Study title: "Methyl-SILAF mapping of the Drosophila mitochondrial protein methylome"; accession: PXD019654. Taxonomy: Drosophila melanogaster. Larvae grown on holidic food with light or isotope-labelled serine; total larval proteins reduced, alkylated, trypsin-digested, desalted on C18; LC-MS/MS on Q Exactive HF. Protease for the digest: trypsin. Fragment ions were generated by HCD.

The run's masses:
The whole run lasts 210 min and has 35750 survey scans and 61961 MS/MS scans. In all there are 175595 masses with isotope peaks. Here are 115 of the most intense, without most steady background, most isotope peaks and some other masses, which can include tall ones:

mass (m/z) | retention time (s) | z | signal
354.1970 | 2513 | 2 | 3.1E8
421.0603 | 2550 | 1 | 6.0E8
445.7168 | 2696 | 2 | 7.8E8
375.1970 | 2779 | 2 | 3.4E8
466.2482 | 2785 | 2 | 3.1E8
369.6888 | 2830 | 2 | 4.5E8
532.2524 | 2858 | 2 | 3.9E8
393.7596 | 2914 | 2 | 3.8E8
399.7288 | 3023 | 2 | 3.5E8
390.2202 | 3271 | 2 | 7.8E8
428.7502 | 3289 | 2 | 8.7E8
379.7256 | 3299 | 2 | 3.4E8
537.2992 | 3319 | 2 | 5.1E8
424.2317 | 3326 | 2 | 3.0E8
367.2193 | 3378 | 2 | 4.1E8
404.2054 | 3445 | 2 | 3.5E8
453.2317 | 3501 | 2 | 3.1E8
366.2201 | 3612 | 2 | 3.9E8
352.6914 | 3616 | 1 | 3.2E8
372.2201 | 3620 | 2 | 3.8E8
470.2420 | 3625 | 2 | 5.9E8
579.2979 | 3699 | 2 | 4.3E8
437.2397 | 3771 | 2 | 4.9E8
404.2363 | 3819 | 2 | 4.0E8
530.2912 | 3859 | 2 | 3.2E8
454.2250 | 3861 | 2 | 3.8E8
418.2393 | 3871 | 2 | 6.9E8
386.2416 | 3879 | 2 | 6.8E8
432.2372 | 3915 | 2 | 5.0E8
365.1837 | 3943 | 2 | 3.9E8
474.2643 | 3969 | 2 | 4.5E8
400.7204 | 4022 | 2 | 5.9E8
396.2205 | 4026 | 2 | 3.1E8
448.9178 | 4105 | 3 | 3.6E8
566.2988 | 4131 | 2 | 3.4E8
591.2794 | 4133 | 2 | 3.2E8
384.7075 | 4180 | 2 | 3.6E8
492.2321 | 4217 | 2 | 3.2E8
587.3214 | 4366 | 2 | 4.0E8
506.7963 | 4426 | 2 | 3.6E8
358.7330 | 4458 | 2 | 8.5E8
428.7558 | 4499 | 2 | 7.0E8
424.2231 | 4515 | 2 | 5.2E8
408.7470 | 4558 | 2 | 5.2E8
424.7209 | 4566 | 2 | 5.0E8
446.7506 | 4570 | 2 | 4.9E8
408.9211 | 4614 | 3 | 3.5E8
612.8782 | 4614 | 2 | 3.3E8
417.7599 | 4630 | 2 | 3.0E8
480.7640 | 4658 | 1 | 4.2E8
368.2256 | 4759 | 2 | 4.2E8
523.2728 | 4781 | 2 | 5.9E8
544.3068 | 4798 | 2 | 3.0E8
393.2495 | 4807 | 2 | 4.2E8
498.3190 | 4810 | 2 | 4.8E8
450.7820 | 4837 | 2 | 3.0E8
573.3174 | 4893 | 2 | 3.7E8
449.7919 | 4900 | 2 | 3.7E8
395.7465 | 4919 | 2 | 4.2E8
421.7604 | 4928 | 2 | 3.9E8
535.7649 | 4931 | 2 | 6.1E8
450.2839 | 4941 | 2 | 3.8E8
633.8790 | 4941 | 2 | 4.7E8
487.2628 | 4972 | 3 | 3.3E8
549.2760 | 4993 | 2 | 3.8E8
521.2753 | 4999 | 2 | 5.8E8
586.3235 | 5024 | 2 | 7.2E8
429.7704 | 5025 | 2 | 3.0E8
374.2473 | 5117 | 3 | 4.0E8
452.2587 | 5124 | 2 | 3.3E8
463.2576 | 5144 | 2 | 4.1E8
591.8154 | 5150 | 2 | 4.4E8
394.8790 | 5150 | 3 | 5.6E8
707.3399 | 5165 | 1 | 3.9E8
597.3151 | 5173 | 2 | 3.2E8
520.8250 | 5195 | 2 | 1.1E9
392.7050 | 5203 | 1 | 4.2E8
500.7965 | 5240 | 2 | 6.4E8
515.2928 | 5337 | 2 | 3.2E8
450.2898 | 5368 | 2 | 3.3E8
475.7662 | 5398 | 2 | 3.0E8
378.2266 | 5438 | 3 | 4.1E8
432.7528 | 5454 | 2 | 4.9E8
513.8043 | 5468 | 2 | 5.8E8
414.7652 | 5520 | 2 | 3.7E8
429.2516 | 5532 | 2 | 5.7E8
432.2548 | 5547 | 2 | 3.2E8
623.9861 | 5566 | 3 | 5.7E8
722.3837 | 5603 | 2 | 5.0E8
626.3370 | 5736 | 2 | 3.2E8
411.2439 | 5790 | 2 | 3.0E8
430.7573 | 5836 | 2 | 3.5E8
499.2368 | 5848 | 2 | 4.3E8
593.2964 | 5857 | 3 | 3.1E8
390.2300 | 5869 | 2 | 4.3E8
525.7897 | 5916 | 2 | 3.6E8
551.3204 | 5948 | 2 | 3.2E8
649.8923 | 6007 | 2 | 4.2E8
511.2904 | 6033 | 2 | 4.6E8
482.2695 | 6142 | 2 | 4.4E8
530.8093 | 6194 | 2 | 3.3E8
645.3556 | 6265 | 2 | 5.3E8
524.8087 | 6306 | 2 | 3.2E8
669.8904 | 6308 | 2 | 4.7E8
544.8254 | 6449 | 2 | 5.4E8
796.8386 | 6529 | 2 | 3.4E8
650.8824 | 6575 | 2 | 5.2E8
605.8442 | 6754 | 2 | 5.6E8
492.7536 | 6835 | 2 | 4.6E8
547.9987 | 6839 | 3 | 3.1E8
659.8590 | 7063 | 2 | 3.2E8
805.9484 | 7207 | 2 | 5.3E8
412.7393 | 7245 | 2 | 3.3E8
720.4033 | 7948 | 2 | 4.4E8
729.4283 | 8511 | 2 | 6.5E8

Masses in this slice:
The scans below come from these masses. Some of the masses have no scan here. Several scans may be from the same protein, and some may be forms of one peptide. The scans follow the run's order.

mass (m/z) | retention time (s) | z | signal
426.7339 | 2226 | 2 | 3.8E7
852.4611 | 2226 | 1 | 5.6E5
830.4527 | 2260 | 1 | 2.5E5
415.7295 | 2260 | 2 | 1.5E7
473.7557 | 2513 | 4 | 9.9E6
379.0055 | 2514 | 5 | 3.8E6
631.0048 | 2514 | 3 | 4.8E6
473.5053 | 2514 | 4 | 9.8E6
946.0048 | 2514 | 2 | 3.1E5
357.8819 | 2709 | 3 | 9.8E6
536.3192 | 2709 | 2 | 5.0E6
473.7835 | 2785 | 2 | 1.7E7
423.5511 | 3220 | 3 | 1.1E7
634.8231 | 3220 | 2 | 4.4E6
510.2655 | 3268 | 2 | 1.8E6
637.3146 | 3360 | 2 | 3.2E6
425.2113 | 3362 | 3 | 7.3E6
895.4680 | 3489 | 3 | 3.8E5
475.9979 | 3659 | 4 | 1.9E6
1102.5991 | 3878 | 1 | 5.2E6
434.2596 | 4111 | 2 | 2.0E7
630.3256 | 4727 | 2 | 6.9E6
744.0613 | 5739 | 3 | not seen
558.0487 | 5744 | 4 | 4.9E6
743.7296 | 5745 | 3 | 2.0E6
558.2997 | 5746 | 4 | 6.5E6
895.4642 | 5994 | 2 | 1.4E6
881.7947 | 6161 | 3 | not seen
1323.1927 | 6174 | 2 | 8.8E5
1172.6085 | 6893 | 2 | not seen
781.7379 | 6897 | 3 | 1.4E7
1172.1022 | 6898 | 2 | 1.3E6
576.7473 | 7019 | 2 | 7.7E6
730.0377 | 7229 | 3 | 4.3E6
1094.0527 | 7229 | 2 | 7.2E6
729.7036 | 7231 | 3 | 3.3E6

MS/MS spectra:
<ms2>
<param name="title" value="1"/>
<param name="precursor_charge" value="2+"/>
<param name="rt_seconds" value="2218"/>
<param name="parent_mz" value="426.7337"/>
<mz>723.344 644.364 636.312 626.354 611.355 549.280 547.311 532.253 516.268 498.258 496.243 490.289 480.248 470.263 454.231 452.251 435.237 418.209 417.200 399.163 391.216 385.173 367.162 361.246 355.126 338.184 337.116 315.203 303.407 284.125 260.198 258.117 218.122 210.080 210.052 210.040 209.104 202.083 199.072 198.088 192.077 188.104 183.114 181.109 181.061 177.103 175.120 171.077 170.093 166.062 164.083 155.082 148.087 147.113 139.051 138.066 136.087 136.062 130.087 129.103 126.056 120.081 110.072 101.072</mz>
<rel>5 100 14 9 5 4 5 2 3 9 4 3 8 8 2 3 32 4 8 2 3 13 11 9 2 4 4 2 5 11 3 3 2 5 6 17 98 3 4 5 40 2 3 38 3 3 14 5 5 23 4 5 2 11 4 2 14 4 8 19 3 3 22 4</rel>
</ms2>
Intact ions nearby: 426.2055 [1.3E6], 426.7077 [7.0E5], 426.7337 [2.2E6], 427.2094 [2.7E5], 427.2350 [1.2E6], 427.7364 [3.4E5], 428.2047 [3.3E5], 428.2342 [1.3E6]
Ranking:
1. AHPGETLK [almost certain, 99%]
Fragment assignments: 110.072: H immonium; 129.103: y1-H2O; 130.087: y1-NH3; 147.113: y1; 155.082: internal PG; 181.109: a2; 209.104: b2; 260.198: y2; 284.125: internal PGE; 361.246: y3; 385.173: internal PGET; 391.216: y7^2; 490.289: y4; 498.258: internal PGETL; 547.311: y5; 626.354: y6-H2O; 644.364: y6
Another precursor seems to contribute: QSSNPYR, 2+, precursor 426.21. Ions: 175.120: y1; 338.184: y2; 435.237: y3; 549.280: y4; 636.312: y5; 723.344: y6

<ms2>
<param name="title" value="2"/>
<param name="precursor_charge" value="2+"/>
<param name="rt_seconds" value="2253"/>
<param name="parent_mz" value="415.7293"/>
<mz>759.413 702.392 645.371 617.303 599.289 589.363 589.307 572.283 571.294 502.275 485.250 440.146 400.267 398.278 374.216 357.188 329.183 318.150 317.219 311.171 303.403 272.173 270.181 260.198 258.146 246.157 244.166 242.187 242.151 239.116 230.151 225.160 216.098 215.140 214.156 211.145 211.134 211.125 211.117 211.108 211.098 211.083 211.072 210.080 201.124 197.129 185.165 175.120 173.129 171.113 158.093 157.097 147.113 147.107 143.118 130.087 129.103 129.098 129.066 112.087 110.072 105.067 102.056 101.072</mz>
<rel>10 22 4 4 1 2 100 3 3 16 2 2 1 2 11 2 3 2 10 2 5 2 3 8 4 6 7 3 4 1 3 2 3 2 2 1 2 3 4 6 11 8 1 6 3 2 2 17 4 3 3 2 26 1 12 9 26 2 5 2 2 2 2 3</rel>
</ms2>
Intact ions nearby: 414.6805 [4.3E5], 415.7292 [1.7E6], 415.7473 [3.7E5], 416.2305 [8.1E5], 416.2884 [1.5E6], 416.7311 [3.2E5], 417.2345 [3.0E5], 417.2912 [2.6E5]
Ranking:
1. AGISQQAR [almost certain, 99%]
Fragment assignments: 101.072: a2; 112.087: R-NH3 immonium; 129.066: b2; 143.118: internal GI-CO; 158.093: y1-NH3; 171.113: internal GI; 173.129: internal IS-CO; 175.120: y1; 201.124: internal IS; 214.156: a3; 216.098: internal SQ; 242.151: b3; 246.157: y2; 258.146: internal GIS; 311.171: b4-H2O; 329.183: b4; 357.188: y3-NH3; 374.216: y3; 485.250: y4-NH3; 502.275: y4; 571.294: y5-H2O; 572.283: y5-NH3; 589.307: y5; 702.392: y6; 759.413: y7

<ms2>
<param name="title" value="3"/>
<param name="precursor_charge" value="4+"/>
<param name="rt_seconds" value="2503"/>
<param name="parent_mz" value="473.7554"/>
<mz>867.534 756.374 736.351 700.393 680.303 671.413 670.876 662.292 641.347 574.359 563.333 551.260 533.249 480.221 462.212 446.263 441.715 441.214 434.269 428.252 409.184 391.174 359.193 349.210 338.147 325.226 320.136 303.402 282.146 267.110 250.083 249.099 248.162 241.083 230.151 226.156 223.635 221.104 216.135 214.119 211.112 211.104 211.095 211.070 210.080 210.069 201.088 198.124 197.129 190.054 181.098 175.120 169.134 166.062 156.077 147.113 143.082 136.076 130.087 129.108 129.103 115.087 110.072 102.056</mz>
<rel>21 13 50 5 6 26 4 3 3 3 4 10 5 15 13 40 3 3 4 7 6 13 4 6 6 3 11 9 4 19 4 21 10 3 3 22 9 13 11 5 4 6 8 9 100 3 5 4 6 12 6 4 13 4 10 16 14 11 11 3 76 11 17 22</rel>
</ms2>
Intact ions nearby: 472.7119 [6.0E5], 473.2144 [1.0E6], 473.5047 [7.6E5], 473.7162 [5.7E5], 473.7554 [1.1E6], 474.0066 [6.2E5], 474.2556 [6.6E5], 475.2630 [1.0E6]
Ranking:
1. EHAAAAEESKPVPKPTTK with an M+1 precursor [almost certain, 99%]
Fragment assignments: 102.056: a1; 110.072: H immonium; 115.087: internal AA-CO; 129.103: y1-H2O; 130.087: y1-NH3; 143.082: internal AA; 147.113: y1; 169.134: internal PV-CO; 197.129: internal PV; 198.124: internal SK-H2O; 201.088: internal AE; 214.119: internal AAA; 216.135: internal SK; 223.635: y4^2; 226.156: internal KP; 230.151: y2-H2O; 248.162: y2; 249.099: b2-H2O; 267.110: b2; 320.136: b3-H2O; 325.226: internal KPV; 338.147: b3; 349.210: y3; 391.174: b4-H2O; 409.184: b4; 428.252: y4-H2O; 434.269: y8^2; 446.263: y4; 462.212: b5-H2O; 480.221: b5; 533.249: b6-H2O; 551.260: b6; 574.359: y5; 662.292: b7-H2O; 670.876: y12^2; 671.413: y6; 680.303: b7; 867.534: y8

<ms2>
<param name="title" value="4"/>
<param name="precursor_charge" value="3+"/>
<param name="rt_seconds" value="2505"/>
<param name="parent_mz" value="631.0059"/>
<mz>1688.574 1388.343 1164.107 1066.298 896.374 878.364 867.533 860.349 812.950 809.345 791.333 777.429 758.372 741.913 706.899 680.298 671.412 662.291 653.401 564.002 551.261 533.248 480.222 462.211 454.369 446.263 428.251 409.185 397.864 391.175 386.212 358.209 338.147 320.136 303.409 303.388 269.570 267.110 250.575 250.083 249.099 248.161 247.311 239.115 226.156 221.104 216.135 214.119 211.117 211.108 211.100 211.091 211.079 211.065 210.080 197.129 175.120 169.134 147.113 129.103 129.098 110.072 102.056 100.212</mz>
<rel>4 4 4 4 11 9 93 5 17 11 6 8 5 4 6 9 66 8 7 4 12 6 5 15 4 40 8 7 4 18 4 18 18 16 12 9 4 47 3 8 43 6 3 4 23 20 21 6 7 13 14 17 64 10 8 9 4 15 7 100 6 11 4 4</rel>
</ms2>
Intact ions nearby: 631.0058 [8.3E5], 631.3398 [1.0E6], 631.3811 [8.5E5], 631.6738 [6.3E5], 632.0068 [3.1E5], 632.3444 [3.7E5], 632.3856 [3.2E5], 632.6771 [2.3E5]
Ranking:
1. EHAAAAEESKPVPKPTTK [almost certain, 99%]
Fragment assignments: 102.056: a1; 110.072: H immonium; 129.103: y1-H2O; 147.113: y1; 169.134: internal PV-CO; 197.129: internal PV; 214.119: internal AAA; 216.135: internal SK; 226.156: internal KP; 239.115: a2; 248.161: y2; 249.099: b2-H2O; 267.110: b2; 320.136: b3-H2O; 338.147: b3; 391.175: b4-H2O; 409.185: b4; 428.251: y4-H2O; 446.263: y4; 462.211: b5-H2O; 480.222: b5; 533.248: b6-H2O; 551.261: b6; 653.401: y6-H2O; 662.291: b7-H2O; 671.412: y6; 680.298: b7; 741.913: y14^2; 777.429: y15^2; 791.333: b8-H2O; 809.345: b8; 812.950: y16^2; 867.533: y8; 878.364: b9-H2O; 896.374: b9

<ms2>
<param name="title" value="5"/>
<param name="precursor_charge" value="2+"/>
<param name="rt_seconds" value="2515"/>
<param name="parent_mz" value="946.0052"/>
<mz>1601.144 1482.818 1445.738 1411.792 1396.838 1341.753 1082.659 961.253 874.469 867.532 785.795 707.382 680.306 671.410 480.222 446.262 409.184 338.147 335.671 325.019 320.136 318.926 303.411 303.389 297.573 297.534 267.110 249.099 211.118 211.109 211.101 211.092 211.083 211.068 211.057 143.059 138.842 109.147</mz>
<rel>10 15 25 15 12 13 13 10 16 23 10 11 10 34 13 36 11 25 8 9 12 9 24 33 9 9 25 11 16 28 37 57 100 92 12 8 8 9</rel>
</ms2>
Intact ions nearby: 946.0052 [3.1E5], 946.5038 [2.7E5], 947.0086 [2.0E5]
Same neutral mass as scan 4, at another charge and at about the same time. Shared peaks include scan 4's b2, b3, b4, b5, b7, y4, y6 and y8.
Ranking:
1. EHAAAAEESKPVPKPTTK [almost certain, 99%]
Fragment assignments: 249.099: b2-H2O; 267.110: b2; 320.136: b3-H2O; 338.147: b3; 409.184: b4; 446.262: y4; 480.222: b5; 671.410: y6; 680.306: b7; 867.532: y8; 1082.659: y10; 1411.792: y13; 1445.738: b14; 1482.818: y14

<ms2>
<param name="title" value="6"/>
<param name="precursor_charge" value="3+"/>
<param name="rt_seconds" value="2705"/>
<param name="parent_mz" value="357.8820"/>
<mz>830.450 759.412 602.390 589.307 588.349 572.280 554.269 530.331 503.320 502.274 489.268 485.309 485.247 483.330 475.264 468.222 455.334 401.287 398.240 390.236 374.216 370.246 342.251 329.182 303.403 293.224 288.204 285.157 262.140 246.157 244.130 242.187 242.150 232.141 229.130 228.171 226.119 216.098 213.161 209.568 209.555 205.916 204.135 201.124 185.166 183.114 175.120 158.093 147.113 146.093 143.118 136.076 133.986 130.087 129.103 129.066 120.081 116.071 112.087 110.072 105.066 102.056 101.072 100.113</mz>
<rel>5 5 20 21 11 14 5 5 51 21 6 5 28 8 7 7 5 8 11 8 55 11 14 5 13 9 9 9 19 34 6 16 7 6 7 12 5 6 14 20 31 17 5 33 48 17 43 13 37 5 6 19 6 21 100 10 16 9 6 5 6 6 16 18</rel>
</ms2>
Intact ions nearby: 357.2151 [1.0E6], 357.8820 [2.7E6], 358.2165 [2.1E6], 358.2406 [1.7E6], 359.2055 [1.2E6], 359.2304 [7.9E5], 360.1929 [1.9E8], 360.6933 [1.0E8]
Relative to scan 2, the neutral mass is about 241.18 Da heavier. Shared peaks include scan 2's y1, y2, y3, y4, y5 and y7. Shifted by that mass: scan 2's b2 to 370.246 (b4 here), b3 to 483.330 (b5 here).
Ranking:
1. LKAGISQQAR [almost certain, 99%]
Fragment assignments: 101.072: Q immonium; 112.087: R-NH3 immonium; 158.093: y1-NH3; 175.120: y1; 229.130: y2-NH3; 242.150: internal AGI; 242.187: b2; 246.157: y2; 329.182: internal ISQ; 342.251: a4; 370.246: b4; 374.216: y3; 455.334: a5; 483.330: b5; 485.247: y4-NH3; 502.274: y4; 572.280: y5-NH3; 589.307: y5; 759.412: y7; 830.450: y8

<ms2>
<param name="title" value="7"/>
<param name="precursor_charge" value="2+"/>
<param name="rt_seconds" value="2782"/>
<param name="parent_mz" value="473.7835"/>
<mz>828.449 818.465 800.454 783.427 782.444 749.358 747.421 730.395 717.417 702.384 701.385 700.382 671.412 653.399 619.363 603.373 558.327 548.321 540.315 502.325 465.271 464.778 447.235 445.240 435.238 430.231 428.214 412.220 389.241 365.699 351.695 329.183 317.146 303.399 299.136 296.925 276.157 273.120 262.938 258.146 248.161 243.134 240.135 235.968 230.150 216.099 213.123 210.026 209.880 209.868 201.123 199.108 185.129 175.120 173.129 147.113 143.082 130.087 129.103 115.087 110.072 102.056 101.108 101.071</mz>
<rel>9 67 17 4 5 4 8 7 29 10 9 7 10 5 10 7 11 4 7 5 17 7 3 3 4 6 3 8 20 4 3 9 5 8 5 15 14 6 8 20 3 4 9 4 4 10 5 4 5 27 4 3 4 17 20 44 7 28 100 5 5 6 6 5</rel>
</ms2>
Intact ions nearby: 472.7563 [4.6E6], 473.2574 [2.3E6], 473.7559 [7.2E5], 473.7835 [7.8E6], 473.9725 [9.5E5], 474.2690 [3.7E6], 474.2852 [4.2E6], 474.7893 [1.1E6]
Ranking:
1. KTNTILEK [almost certain, 99%]
Fragment assignments: 101.108: a1; 102.056: E immonium; 129.103: y1-H2O; 130.087: y1-NH3; 147.113: y1; 213.123: b2-NH3; 216.099: internal TN; 230.150: b2; 243.134: internal LE; 258.146: y2-H2O; 276.157: y2; 299.136: internal TNT-H2O; 317.146: internal TNT; 389.241: y3; 428.214: b4-NH3; 430.231: internal TNTI; 445.240: b4; 464.778: precursor-H2O^2; 465.271: precursor-NH3^2; 502.325: y4; 540.315: b5-H2O; 558.327: b5; 603.373: y5; 653.399: b6-H2O; 671.412: b6; 717.417: y6; 782.444: b7-H2O; 783.427: b7-NH3; 800.454: b7; 818.465: y7
Another precursor seems to contribute: SLQAIC[Carbamidomethyl]KK, 2+, precursor 474.27. Ions: 201.123: b2; 329.183: b3; 435.238: y3; 548.321: y4; 619.363: y5; 747.421: y6

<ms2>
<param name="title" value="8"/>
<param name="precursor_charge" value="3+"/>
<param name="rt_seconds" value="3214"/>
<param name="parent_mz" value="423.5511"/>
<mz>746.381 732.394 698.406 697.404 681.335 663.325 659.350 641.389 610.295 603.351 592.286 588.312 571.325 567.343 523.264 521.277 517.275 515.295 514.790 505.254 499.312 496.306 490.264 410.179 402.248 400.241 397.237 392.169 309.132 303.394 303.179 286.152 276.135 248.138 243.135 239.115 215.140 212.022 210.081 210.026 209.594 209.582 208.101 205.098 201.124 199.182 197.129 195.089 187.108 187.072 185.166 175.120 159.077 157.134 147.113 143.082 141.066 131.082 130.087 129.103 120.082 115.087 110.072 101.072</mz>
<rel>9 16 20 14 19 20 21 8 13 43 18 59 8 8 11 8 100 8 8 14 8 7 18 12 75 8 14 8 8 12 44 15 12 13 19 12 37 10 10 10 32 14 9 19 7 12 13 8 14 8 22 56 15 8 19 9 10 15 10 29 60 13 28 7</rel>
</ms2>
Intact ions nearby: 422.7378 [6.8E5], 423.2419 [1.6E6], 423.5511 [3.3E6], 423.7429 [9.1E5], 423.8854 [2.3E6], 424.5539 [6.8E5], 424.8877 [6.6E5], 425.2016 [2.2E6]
Ranking:
1. GGGHTISAADVQR [almost certain, 99%]
Fragment assignments: 101.072: Q immonium; 110.072: H immonium; 115.087: internal AA-CO; 131.082: internal SA-CO; 141.066: internal SA-H2O; 143.082: internal AA; 159.077: internal SA; 175.120: y1; 187.072: internal AD; 195.089: internal GH; 197.129: internal TI-H2O; 201.124: internal IS; 215.140: internal TI; 239.115: internal HT; 286.152: y2-NH3; 303.179: y2; 309.132: b4; 392.169: b5-H2O; 402.248: y3; 410.179: b5; 505.254: b6-H2O; 517.275: y4; 523.264: b6; 588.312: y5; 592.286: b7-H2O; 610.295: b7; 659.350: y6; 663.325: b8-H2O; 681.335: b8; 746.381: y7

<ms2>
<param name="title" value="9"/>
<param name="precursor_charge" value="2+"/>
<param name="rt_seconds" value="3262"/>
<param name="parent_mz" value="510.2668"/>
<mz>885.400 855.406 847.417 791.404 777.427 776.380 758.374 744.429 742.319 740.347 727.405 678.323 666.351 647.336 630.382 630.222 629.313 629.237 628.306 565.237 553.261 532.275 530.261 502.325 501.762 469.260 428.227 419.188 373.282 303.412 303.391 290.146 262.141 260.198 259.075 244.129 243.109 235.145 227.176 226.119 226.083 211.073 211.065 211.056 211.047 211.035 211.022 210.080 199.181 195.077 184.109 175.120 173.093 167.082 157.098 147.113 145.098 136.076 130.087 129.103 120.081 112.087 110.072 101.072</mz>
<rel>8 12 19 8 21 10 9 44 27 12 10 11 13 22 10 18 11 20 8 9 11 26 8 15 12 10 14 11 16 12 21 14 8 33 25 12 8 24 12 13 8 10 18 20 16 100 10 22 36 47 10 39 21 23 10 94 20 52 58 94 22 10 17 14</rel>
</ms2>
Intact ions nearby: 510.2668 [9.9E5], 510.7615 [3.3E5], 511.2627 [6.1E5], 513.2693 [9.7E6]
Ranking:
1. QM[Oxidation]NQELIK [almost certain, 99%]
Fragment assignments: 101.072: a1; 129.103: y1-H2O; 130.087: y1-NH3; 147.113: y1; 259.075: b2-NH3; 260.198: y2; 373.282: y3; 502.325: y4; 629.237: b5-H2O; 630.222: b5-NH3; 630.382: y5; 727.405: y6-NH3; 742.319: b6-H2O; 744.429: y6; 855.406: b7-H2O

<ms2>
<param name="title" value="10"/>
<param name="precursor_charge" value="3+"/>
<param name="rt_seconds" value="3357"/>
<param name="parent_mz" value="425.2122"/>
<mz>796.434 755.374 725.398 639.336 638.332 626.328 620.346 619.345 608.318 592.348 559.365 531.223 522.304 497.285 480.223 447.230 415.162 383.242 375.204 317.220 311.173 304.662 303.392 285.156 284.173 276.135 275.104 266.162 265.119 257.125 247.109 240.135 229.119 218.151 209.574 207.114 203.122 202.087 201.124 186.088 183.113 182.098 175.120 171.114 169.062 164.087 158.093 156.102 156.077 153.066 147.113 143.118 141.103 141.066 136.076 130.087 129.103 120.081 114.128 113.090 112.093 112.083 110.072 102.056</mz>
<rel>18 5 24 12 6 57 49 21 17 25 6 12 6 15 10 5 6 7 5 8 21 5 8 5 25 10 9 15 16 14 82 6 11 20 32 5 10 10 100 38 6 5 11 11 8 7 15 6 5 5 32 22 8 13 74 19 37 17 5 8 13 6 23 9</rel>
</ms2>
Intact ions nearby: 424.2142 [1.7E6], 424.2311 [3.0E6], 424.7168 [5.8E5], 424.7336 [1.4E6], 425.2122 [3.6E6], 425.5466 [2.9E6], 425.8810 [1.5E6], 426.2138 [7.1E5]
Ranking:
1. EYANAVENVHK [almost certain, 99%]
Fragment assignments: 102.056: a1; 110.072: H immonium; 129.103: y1-H2O; 130.087: y1-NH3; 136.076: Y immonium; 147.113: y1; 257.125: internal ANA; 265.119: a2; 266.162: y2-H2O; 275.104: b2-H2O; 284.173: y2; 285.156: internal NAV; 304.662: y5-H2O^2; 383.242: y3; 447.230: y8-NH3^2; 480.223: internal ENVH; 497.285: y4; 531.223: b5-H2O; 608.318: y5-H2O; 626.328: y5; 725.398: y6; 796.434: y7

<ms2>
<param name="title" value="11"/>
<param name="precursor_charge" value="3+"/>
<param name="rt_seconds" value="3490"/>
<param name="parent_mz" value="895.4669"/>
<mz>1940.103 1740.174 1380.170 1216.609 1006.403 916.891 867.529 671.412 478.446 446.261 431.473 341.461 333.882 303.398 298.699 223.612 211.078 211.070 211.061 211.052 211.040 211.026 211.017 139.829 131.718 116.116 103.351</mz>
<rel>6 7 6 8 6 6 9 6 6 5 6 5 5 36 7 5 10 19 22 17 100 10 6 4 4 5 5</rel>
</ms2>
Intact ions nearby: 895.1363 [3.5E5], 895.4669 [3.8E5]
Ranking:
1. AGISQQAHEHAAAAEESKPVPKPTTK with an M+1 precursor [about even, 45%]
2. AGISQQ[Deamidated]AHEHAAAAEESKPVPKPTTK [less likely, 5%]
3. AGISQ[Deamidated]QAHEHAAAAEESKPVPKPTTK [less likely, 5%]
Fragment assignments (top candidate): 446.261: y4; 671.412: y6; 867.529: y8

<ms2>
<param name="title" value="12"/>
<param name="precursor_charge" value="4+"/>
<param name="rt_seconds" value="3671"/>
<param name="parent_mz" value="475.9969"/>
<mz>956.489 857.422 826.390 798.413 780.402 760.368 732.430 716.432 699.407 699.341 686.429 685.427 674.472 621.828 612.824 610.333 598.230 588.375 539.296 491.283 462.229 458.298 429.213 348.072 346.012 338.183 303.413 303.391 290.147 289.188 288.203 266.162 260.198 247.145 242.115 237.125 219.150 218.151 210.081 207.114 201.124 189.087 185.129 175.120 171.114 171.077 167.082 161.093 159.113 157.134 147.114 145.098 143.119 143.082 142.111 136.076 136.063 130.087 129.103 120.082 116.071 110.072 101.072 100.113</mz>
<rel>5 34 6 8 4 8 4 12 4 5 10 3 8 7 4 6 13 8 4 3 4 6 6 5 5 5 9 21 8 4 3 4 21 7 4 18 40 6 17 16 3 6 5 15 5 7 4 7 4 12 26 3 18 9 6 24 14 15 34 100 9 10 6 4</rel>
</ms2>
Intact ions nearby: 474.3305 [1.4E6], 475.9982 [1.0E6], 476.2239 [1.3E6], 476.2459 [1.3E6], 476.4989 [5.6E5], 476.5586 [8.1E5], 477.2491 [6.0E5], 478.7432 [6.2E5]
Ranking:
1. FVSTASSHKVPPC[Carbamidomethyl]QDLK [highly likely, 90%]
Fragment assignments: 101.072: Q immonium; 110.072: H immonium; 120.082: F immonium; 129.103: y1-H2O; 130.087: y1-NH3; 147.114: y1; 219.150: a2; 247.145: b2; 260.198: y2; 429.213: y7^2; 598.230: internal PPC[Carbamidomethyl]QD; 760.368: y6; 857.422: y7; 956.489: y8

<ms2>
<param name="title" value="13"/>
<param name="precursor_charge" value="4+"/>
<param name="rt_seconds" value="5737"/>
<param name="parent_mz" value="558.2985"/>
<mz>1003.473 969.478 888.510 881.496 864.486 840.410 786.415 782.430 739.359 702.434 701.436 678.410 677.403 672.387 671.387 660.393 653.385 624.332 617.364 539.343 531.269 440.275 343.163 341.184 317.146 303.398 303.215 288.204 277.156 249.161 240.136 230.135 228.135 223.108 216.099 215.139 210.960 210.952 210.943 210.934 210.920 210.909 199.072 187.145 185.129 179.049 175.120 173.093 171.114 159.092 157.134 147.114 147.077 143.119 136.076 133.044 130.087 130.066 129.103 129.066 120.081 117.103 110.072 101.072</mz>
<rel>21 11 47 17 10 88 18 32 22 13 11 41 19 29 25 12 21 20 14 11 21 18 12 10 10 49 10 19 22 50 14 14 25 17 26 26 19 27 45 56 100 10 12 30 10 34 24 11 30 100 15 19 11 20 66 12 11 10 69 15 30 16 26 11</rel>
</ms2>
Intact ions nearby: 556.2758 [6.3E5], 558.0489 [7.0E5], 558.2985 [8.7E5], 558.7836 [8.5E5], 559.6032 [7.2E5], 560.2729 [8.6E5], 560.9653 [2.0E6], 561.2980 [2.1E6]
Ranking:
1. TNTILEKEYANAVENVHKR with an M+1 precursor [highly likely, 95%]
Fragment assignments: 110.072: H immonium; 136.076: Y immonium; 175.120: y1; 199.072: b2-NH3; 216.099: b2; 303.215: y2; 317.146: b3; 440.275: y3; 539.343: y4; 653.385: y5; 782.430: y6; 881.496: y7

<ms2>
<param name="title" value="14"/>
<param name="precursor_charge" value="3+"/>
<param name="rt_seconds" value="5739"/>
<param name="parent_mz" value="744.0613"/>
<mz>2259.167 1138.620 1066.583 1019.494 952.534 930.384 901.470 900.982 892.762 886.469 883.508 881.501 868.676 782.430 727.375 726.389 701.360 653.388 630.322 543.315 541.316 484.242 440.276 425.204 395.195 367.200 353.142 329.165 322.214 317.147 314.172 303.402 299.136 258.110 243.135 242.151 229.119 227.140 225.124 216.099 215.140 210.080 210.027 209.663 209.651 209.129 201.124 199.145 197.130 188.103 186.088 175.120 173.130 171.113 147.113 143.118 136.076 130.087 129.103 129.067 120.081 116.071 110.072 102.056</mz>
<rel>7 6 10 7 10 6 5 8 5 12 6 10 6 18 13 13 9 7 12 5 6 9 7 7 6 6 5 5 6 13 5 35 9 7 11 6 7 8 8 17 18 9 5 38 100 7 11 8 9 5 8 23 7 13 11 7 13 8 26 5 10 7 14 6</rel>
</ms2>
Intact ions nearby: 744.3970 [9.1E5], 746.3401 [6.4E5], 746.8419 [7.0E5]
Ranking:
1. TNTILEKEYANAVENVHKR with an M+1 precursor [highly likely, 85%]
2. TNTILEKEYAN[Deamidated]AVENVHKR [less likely, 15%]
Fragment assignments (top candidate): 102.056: E immonium; 110.072: H immonium; 136.076: Y immonium; 175.120: y1; 188.103: a2; 216.099: b2; 299.136: b3-H2O; 317.147: b3; 440.276: y3; 543.315: b5; 630.322: b11-H2O^2; 653.388: y5; 782.430: y6; 881.501: y7; 952.534: y8; 1066.583: y9

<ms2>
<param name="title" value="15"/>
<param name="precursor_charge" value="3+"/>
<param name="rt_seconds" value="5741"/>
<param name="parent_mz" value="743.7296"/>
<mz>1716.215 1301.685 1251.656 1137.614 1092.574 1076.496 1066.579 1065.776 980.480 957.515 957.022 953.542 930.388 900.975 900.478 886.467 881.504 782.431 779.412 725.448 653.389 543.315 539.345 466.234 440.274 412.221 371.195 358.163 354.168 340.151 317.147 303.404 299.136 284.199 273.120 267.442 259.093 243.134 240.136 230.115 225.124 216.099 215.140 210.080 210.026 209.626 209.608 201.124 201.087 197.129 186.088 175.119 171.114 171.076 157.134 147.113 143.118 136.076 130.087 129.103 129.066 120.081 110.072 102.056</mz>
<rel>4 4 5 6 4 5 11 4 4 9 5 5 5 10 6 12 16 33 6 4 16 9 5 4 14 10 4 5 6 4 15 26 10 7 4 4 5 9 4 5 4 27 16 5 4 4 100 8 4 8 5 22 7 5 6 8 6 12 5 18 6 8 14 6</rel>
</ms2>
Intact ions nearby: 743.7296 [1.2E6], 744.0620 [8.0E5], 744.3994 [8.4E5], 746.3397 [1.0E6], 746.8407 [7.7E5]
Ranking:
1. TNTILEKEYANAVENVHKR [almost certain, 99%]
Fragment assignments: 102.056: E immonium; 110.072: H immonium; 136.076: Y immonium; 175.119: y1; 216.099: b2; 299.136: b3-H2O; 317.147: b3; 412.221: b4-H2O; 440.274: y3; 539.345: y4; 543.315: b5; 653.389: y5; 779.412: y13^2; 782.431: y6; 881.504: y7; 900.478: y15^2; 900.975: y15^2+i; 957.022: y16^2; 1066.579: y9; 1137.614: y10

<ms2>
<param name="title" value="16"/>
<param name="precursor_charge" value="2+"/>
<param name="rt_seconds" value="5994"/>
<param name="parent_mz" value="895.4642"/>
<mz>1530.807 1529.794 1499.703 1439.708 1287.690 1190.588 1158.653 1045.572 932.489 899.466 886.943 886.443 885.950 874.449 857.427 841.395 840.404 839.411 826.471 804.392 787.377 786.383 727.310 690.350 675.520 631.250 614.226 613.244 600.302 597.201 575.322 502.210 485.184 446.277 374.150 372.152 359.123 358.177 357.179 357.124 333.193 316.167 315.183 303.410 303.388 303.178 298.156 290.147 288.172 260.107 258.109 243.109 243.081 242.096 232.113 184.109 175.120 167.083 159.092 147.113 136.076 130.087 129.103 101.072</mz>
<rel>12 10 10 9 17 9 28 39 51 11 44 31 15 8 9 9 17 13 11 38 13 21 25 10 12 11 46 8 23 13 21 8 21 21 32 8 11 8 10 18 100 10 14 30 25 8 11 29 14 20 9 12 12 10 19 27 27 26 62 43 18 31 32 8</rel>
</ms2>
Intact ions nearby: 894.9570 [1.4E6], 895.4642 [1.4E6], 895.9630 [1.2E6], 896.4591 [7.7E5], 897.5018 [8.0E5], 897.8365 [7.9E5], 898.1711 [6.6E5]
Ranking:
1. QMNQELIKNDELWK with an M+1 precursor [highly likely, 90%]
Fragment assignments: 101.072: a1; 129.103: y1-H2O; 130.087: y1-NH3; 147.113: y1; 159.092: W immonium; 232.113: a2; 242.096: b2-H2O; 243.081: b2-NH3; 243.109: internal NQ; 258.109: internal QE; 260.107: b2; 315.183: y2-H2O; 316.167: y2-NH3; 333.193: y2; 357.124: b3-NH3; 359.123: internal NDE; 372.152: internal NQE; 374.150: b3; 446.277: y3; 485.184: b4-NH3; 502.210: b4; 575.322: y4; 613.244: b5-H2O; 614.226: b5-NH3; 631.250: b5; 690.350: y5; 727.310: b6-NH3; 786.383: y6-H2O; 804.392: y6; 839.411: b7-H2O; 840.404: b7-NH3; 857.427: b7; 885.950: precursor-H2O^2; 886.443: precursor-NH3^2; 886.943: precursor-NH3^2+i; 932.489: y7; 1045.572: y8; 1158.653: y9; 1287.690: y10; 1529.794: y12; 1530.807: y12+i

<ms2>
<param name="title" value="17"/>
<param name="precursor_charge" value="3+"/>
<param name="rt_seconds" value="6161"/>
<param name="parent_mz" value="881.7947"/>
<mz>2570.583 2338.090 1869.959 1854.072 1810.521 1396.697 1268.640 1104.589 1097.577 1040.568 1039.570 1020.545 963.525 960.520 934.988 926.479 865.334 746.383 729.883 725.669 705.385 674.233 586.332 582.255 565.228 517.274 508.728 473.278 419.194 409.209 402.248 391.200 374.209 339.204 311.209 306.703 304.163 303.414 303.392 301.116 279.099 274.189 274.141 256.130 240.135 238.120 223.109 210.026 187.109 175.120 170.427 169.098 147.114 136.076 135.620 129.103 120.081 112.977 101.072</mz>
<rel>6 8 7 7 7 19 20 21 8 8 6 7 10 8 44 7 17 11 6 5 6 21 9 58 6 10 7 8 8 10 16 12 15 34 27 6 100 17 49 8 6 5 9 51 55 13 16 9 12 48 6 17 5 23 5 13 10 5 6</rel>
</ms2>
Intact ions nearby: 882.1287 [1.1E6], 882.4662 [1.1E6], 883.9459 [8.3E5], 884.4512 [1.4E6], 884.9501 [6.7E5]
Relative to scan 8, this peptide measures about 1374.73 Da heavier. Recurring here: scan 8's y1, y3, y4 and y7.
Ranking:
1. VSSYPAAVPIYVQGGGHTISAADVQR [highly likely, 90%]
Fragment assignments: 101.072: Q immonium; 136.076: Y immonium; 169.098: b2-H2O; 175.120: y1; 187.109: b2; 240.135: internal PAA; 256.130: b3-H2O; 274.141: b3; 339.204: internal PAAV; 374.209: internal PIY; 391.200: internal YVQ; 402.248: y3; 419.194: b4-H2O; 473.278: internal VPIY; 517.274: y4; 746.383: y7; 926.479: y18-NH3^2; 934.988: y18^2; 960.520: y9; 1097.577: y10; 1268.640: y13; 1396.697: y14

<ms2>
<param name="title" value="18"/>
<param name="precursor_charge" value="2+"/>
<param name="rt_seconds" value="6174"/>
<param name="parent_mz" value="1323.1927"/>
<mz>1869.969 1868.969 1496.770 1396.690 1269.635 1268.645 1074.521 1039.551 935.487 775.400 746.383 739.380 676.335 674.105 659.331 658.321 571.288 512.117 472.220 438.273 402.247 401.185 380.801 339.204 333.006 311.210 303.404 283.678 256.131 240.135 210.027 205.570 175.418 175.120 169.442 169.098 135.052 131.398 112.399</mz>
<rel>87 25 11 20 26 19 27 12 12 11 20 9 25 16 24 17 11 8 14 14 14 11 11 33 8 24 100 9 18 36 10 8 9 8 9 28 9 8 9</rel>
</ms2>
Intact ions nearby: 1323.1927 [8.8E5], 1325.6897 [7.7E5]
Ranking:
1. VSSYPAAVPIYVQGGGHTISAADVQR with an M+2 precursor [highly likely, 90%]
Fragment assignments: 169.098: b2-H2O; 175.120: y1; 240.135: internal PAA; 256.131: b3-H2O; 339.204: internal PAAV; 402.247: y3; 571.288: y5-NH3; 658.321: b7-H2O; 676.335: b7; 739.380: y15-H2O^2; 746.383: y7; 775.400: b8; 1268.645: y13; 1396.690: y14; 1868.969: y18; 1869.969: y18+i

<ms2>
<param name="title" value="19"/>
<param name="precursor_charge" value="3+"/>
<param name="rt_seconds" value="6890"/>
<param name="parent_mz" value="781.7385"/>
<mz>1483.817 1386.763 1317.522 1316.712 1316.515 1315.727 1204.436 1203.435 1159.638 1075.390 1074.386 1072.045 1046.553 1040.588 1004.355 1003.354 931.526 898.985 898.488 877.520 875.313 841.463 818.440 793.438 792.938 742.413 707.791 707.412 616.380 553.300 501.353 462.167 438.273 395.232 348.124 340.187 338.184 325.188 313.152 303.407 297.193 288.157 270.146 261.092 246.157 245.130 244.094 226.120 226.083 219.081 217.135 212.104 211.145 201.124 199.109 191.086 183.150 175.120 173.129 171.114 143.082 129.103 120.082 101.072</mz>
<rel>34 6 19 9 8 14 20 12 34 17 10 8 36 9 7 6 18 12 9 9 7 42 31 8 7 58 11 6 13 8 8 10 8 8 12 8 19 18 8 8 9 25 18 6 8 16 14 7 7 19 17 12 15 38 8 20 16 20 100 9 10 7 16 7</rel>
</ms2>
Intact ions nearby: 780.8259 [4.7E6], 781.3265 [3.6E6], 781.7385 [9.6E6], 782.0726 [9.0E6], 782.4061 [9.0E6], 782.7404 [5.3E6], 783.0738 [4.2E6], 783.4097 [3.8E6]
Ranking:
1. TVSMENPTPAGVIDISDDVVKR [almost certain, 99%]
Fragment assignments: 171.114: internal PT-CO; 173.129: a2; 175.120: y1; 191.086: internal SM-CO; 199.109: internal PT; 201.124: b2; 212.104: internal NP; 219.081: internal SM; 226.083: internal EN-H2O; 226.120: internal PAG; 244.094: internal EN; 261.092: internal ME; 270.146: b3-H2O; 288.157: b3; 313.152: internal NPT; 325.188: internal PAGV; 348.124: internal SME; 438.273: internal PAGVI; 462.167: internal SMEN; 501.353: y4; 553.300: internal PAGVID; 616.380: y5; 742.413: y14^2; 792.938: y15^2; 793.438: y15^2+i; 818.440: y7; 841.463: y16^2; 898.488: y17^2; 898.985: y17^2+i; 931.526: y8; 1046.553: y9; 1072.045: y20^2; 1159.638: y10; 1315.727: y12; 1386.763: y13; 1483.817: y14

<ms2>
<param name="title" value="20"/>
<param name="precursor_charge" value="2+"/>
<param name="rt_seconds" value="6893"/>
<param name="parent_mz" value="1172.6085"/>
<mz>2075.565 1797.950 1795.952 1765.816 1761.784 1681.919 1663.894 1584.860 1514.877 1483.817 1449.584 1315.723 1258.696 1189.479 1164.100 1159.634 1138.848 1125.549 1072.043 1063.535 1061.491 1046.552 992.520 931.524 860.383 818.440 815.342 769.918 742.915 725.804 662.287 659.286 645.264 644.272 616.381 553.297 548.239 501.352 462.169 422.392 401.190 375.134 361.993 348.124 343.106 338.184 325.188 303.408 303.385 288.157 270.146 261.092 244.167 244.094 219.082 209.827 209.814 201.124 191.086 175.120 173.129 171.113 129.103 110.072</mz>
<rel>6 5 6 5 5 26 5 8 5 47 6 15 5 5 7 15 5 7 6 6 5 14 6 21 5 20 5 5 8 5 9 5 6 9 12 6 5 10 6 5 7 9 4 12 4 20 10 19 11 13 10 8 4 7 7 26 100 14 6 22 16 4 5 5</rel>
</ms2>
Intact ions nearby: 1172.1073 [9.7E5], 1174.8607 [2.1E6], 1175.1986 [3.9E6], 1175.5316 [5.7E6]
Ranking:
1. TVSMENPTPAGVIDISDDVVKR with an M+1 precursor [almost certain, 99%]
Fragment assignments: 173.129: a2; 175.120: y1; 191.086: internal SM-CO; 201.124: b2; 219.082: internal SM; 244.094: internal EN; 261.092: internal ME; 270.146: b3-H2O; 288.157: b3; 325.188: internal PAGV; 348.124: internal SME; 375.134: internal MEN; 401.190: b4-H2O; 462.169: internal SMEN; 501.352: y4; 548.239: b5; 553.297: internal PAGVID; 616.381: y5; 644.272: b6-H2O; 645.264: b6-NH3; 662.287: b6; 818.440: y7; 860.383: b8; 931.524: y8; 1046.552: y9; 1063.535: y20-NH3^2; 1072.043: y20^2; 1159.634: y10; 1258.696: y11; 1315.723: y12; 1483.817: y14; 1584.860: y15; 1663.894: y16-H2O; 1681.919: y16; 1795.952: y17

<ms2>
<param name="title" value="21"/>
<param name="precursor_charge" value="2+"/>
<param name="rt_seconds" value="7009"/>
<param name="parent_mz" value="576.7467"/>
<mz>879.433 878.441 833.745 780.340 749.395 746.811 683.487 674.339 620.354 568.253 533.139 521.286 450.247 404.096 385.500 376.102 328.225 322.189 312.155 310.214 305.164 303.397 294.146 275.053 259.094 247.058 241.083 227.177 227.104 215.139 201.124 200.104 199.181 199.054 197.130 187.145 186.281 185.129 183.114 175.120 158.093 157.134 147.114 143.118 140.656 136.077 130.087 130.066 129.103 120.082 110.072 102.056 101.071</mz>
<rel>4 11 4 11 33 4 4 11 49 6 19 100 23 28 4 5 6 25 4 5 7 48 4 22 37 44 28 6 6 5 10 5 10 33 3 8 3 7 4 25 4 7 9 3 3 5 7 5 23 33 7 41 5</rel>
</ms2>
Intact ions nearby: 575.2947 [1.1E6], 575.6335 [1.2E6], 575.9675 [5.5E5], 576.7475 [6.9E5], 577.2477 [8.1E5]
Ranking:
1. C[Pyro-carbamidomethyl]MEEVAQFR [more likely than not, 75%]
Fragment assignments: 101.071: Q immonium; 102.056: E immonium; 120.082: F immonium; 158.093: y1-NH3; 175.120: y1; 200.104: internal AQ; 241.083: internal EE-H2O; 247.058: a2; 259.094: internal EE; 275.053: b2; 305.164: y2-NH3; 322.189: y2; 376.102: a3; 404.096: b3; 450.247: y3; 521.286: y4; 533.139: b4; 620.354: y5; 749.395: y6; 878.441: y7

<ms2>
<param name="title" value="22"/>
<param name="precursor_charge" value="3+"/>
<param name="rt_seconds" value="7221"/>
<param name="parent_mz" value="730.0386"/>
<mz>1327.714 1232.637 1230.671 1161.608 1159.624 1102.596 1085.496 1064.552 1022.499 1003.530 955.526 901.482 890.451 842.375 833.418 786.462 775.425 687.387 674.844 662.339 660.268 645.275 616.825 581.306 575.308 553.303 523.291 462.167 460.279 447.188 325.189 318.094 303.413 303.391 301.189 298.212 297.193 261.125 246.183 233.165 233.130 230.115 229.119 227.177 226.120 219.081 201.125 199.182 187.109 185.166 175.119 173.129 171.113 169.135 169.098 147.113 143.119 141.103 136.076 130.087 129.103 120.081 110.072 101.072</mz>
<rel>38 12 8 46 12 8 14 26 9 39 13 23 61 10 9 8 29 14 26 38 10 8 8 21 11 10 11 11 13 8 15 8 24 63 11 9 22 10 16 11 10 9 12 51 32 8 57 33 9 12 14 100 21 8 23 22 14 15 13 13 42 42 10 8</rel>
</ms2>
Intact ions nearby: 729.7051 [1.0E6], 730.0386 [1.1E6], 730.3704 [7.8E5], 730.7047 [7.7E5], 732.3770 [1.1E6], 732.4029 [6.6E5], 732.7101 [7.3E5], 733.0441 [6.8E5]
Ranking:
1. TVSMENPTPAGVIDISDDVVK with an M+1 precursor [almost certain, 99%]
Fragment assignments: 129.103: y1-H2O; 130.087: y1-NH3; 147.113: y1; 173.129: y3^2; 201.125: b2; 226.120: internal PAG; 246.183: y2; 318.094: internal SDD; 325.189: internal PAGV; 460.279: y4; 462.167: internal SMEN; 523.291: internal PTPAGV; 553.303: internal PAGVID; 575.308: y5; 662.339: y6; 775.425: y7; 842.375: b8-H2O; 890.451: y8; 1003.530: y9; 1085.496: b11; 1102.596: y10; 1159.624: y11; 1230.671: y12; 1327.714: y13

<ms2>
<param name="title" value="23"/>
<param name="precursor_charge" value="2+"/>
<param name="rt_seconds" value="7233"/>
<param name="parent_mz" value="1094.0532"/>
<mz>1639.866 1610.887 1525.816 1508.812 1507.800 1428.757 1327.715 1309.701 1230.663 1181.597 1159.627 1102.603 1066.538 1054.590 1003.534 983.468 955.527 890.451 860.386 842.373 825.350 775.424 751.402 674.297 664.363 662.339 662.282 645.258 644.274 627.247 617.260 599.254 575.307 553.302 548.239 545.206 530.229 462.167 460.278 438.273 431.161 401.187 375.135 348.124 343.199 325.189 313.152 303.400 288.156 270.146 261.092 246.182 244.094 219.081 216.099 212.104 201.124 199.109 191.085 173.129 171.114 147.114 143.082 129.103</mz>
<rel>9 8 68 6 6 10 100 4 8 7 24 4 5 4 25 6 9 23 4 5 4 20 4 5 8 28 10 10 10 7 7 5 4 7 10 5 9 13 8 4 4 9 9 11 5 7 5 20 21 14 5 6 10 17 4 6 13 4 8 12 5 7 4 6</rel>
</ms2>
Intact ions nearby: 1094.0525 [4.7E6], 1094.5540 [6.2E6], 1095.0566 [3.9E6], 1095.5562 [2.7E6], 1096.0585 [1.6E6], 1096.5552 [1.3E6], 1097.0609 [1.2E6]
Relative to scan 19, this peptide measures about 156.10 Da lighter. Shared peaks include scan 19's b2 and b3. Moved by the same mass: that scan's y5 to 460.278 (y4 here), y7 to 662.339 (y6 here), y8 to 775.424 (y7 here), y9 to 890.451 (y8 here), y10 to 1003.534 (y9 here).
Ranking:
1. TVSMENPTPAGVIDISDDVVK [almost certain, 99%]
Fragment assignments: 129.103: y1-H2O; 147.114: y1; 171.114: internal PT-CO; 173.129: a2; 191.085: internal SM-CO; 199.109: internal PT; 201.124: b2; 212.104: internal NP; 216.099: internal EN-CO; 219.081: internal SM; 244.094: internal EN; 246.182: y2; 261.092: internal ME; 270.146: b3-H2O; 288.156: b3; 313.152: internal NPT; 325.189: internal PAGV; 348.124: internal SME; 375.135: internal MEN; 401.187: b4-H2O; 438.273: internal PAGVI; 460.278: y4; 462.167: internal SMEN; 530.229: b5-H2O; 548.239: b5; 553.302: internal PAGVID; 575.307: y5; 644.274: b6-H2O; 645.258: b6-NH3; 662.282: b6; 662.339: y6; 664.363: y13^2; 775.424: y7; 842.373: b8-H2O; 860.386: b8; 890.451: y8; 1003.534: y9; 1102.603: y10; 1159.627: y11; 1230.663: y12; 1309.701: y13-H2O; 1327.715: y13; 1428.757: y14; 1507.800: y15-H2O; 1508.812: y15-H2O+i; 1525.816: y15; 1639.866: y16

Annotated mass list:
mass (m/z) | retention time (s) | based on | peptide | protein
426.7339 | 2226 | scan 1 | AHPGETLK | Chchd3
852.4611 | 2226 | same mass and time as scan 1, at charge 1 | AHPGETLK | Chchd3
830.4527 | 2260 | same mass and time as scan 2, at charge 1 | AGISQQAR | a variant or close relative of Chchd3
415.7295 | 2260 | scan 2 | AGISQQAR | a variant or close relative of Chchd3
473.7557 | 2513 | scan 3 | EHAAAAEESKPVPKPTTK with an M+1 precursor | Chchd3
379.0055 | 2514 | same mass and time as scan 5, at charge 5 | EHAAAAEESKPVPKPTTK | Chchd3
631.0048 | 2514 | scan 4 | EHAAAAEESKPVPKPTTK | Chchd3
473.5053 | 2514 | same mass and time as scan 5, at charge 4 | EHAAAAEESKPVPKPTTK | Chchd3
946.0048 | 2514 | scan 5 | EHAAAAEESKPVPKPTTK | Chchd3
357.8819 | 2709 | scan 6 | LKAGISQQAR | a variant or close relative of Chchd3
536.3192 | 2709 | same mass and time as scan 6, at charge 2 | LKAGISQQAR | a variant or close relative of Chchd3
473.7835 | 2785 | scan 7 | KTNTILEK | Chchd3
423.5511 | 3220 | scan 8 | GGGHTISAADVQR | Chchd3
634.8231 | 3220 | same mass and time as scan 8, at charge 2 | GGGHTISAADVQR | Chchd3
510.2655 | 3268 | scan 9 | QM[Oxidation]NQELIK | Chchd3
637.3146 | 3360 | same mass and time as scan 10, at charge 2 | EYANAVENVHK | Chchd3
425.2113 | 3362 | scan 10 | EYANAVENVHK | Chchd3
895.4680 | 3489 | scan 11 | AGISQQAHEHAAAAEESKPVPKPTTK with an M+1 precursor (only a guess) | Chchd3, if the peptide is right
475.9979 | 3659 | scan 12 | FVSTASSHKVPPC[Carbamidomethyl]QDLK | Chchd3
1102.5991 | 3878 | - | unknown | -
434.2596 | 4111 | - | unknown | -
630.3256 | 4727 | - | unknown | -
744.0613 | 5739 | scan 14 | TNTILEKEYANAVENVHKR with an M+1 precursor | Chchd3
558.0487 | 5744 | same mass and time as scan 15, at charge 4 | TNTILEKEYANAVENVHKR | Chchd3
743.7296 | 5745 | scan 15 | TNTILEKEYANAVENVHKR | Chchd3
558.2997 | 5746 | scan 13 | TNTILEKEYANAVENVHKR with an M+1 precursor | Chchd3
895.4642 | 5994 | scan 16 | QMNQELIKNDELWK with an M+1 precursor | Chchd3
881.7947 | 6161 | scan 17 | VSSYPAAVPIYVQGGGHTISAADVQR | Chchd3
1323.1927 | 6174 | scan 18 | VSSYPAAVPIYVQGGGHTISAADVQR with an M+2 precursor | Chchd3
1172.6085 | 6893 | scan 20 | TVSMENPTPAGVIDISDDVVKR with an M+1 precursor | Chchd3
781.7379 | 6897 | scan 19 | TVSMENPTPAGVIDISDDVVKR | Chchd3
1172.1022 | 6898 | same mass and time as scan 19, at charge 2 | TVSMENPTPAGVIDISDDVVKR | Chchd3
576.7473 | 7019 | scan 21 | C[Pyro-carbamidomethyl]MEEVAQFR (uncertain) | Chchd3, if the peptide is right
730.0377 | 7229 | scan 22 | TVSMENPTPAGVIDISDDVVK with an M+1 precursor | Chchd3
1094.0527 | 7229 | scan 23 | TVSMENPTPAGVIDISDDVVK | Chchd3
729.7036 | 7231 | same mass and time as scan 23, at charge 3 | TVSMENPTPAGVIDISDDVVK | Chchd3

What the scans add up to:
- Scans 1, 2, 3, 4, 5, 6, 7, 8, 9, 10, 12, 13, 14, 15, 16, 17, 18, 19, 20, 22 and 23: 14 peptides of D.melanogaster coding region cloned by GAL4 enhancer trap line (Chchd3, Q24269) or of its close relatives. Scans 11 and 21 may belong here too.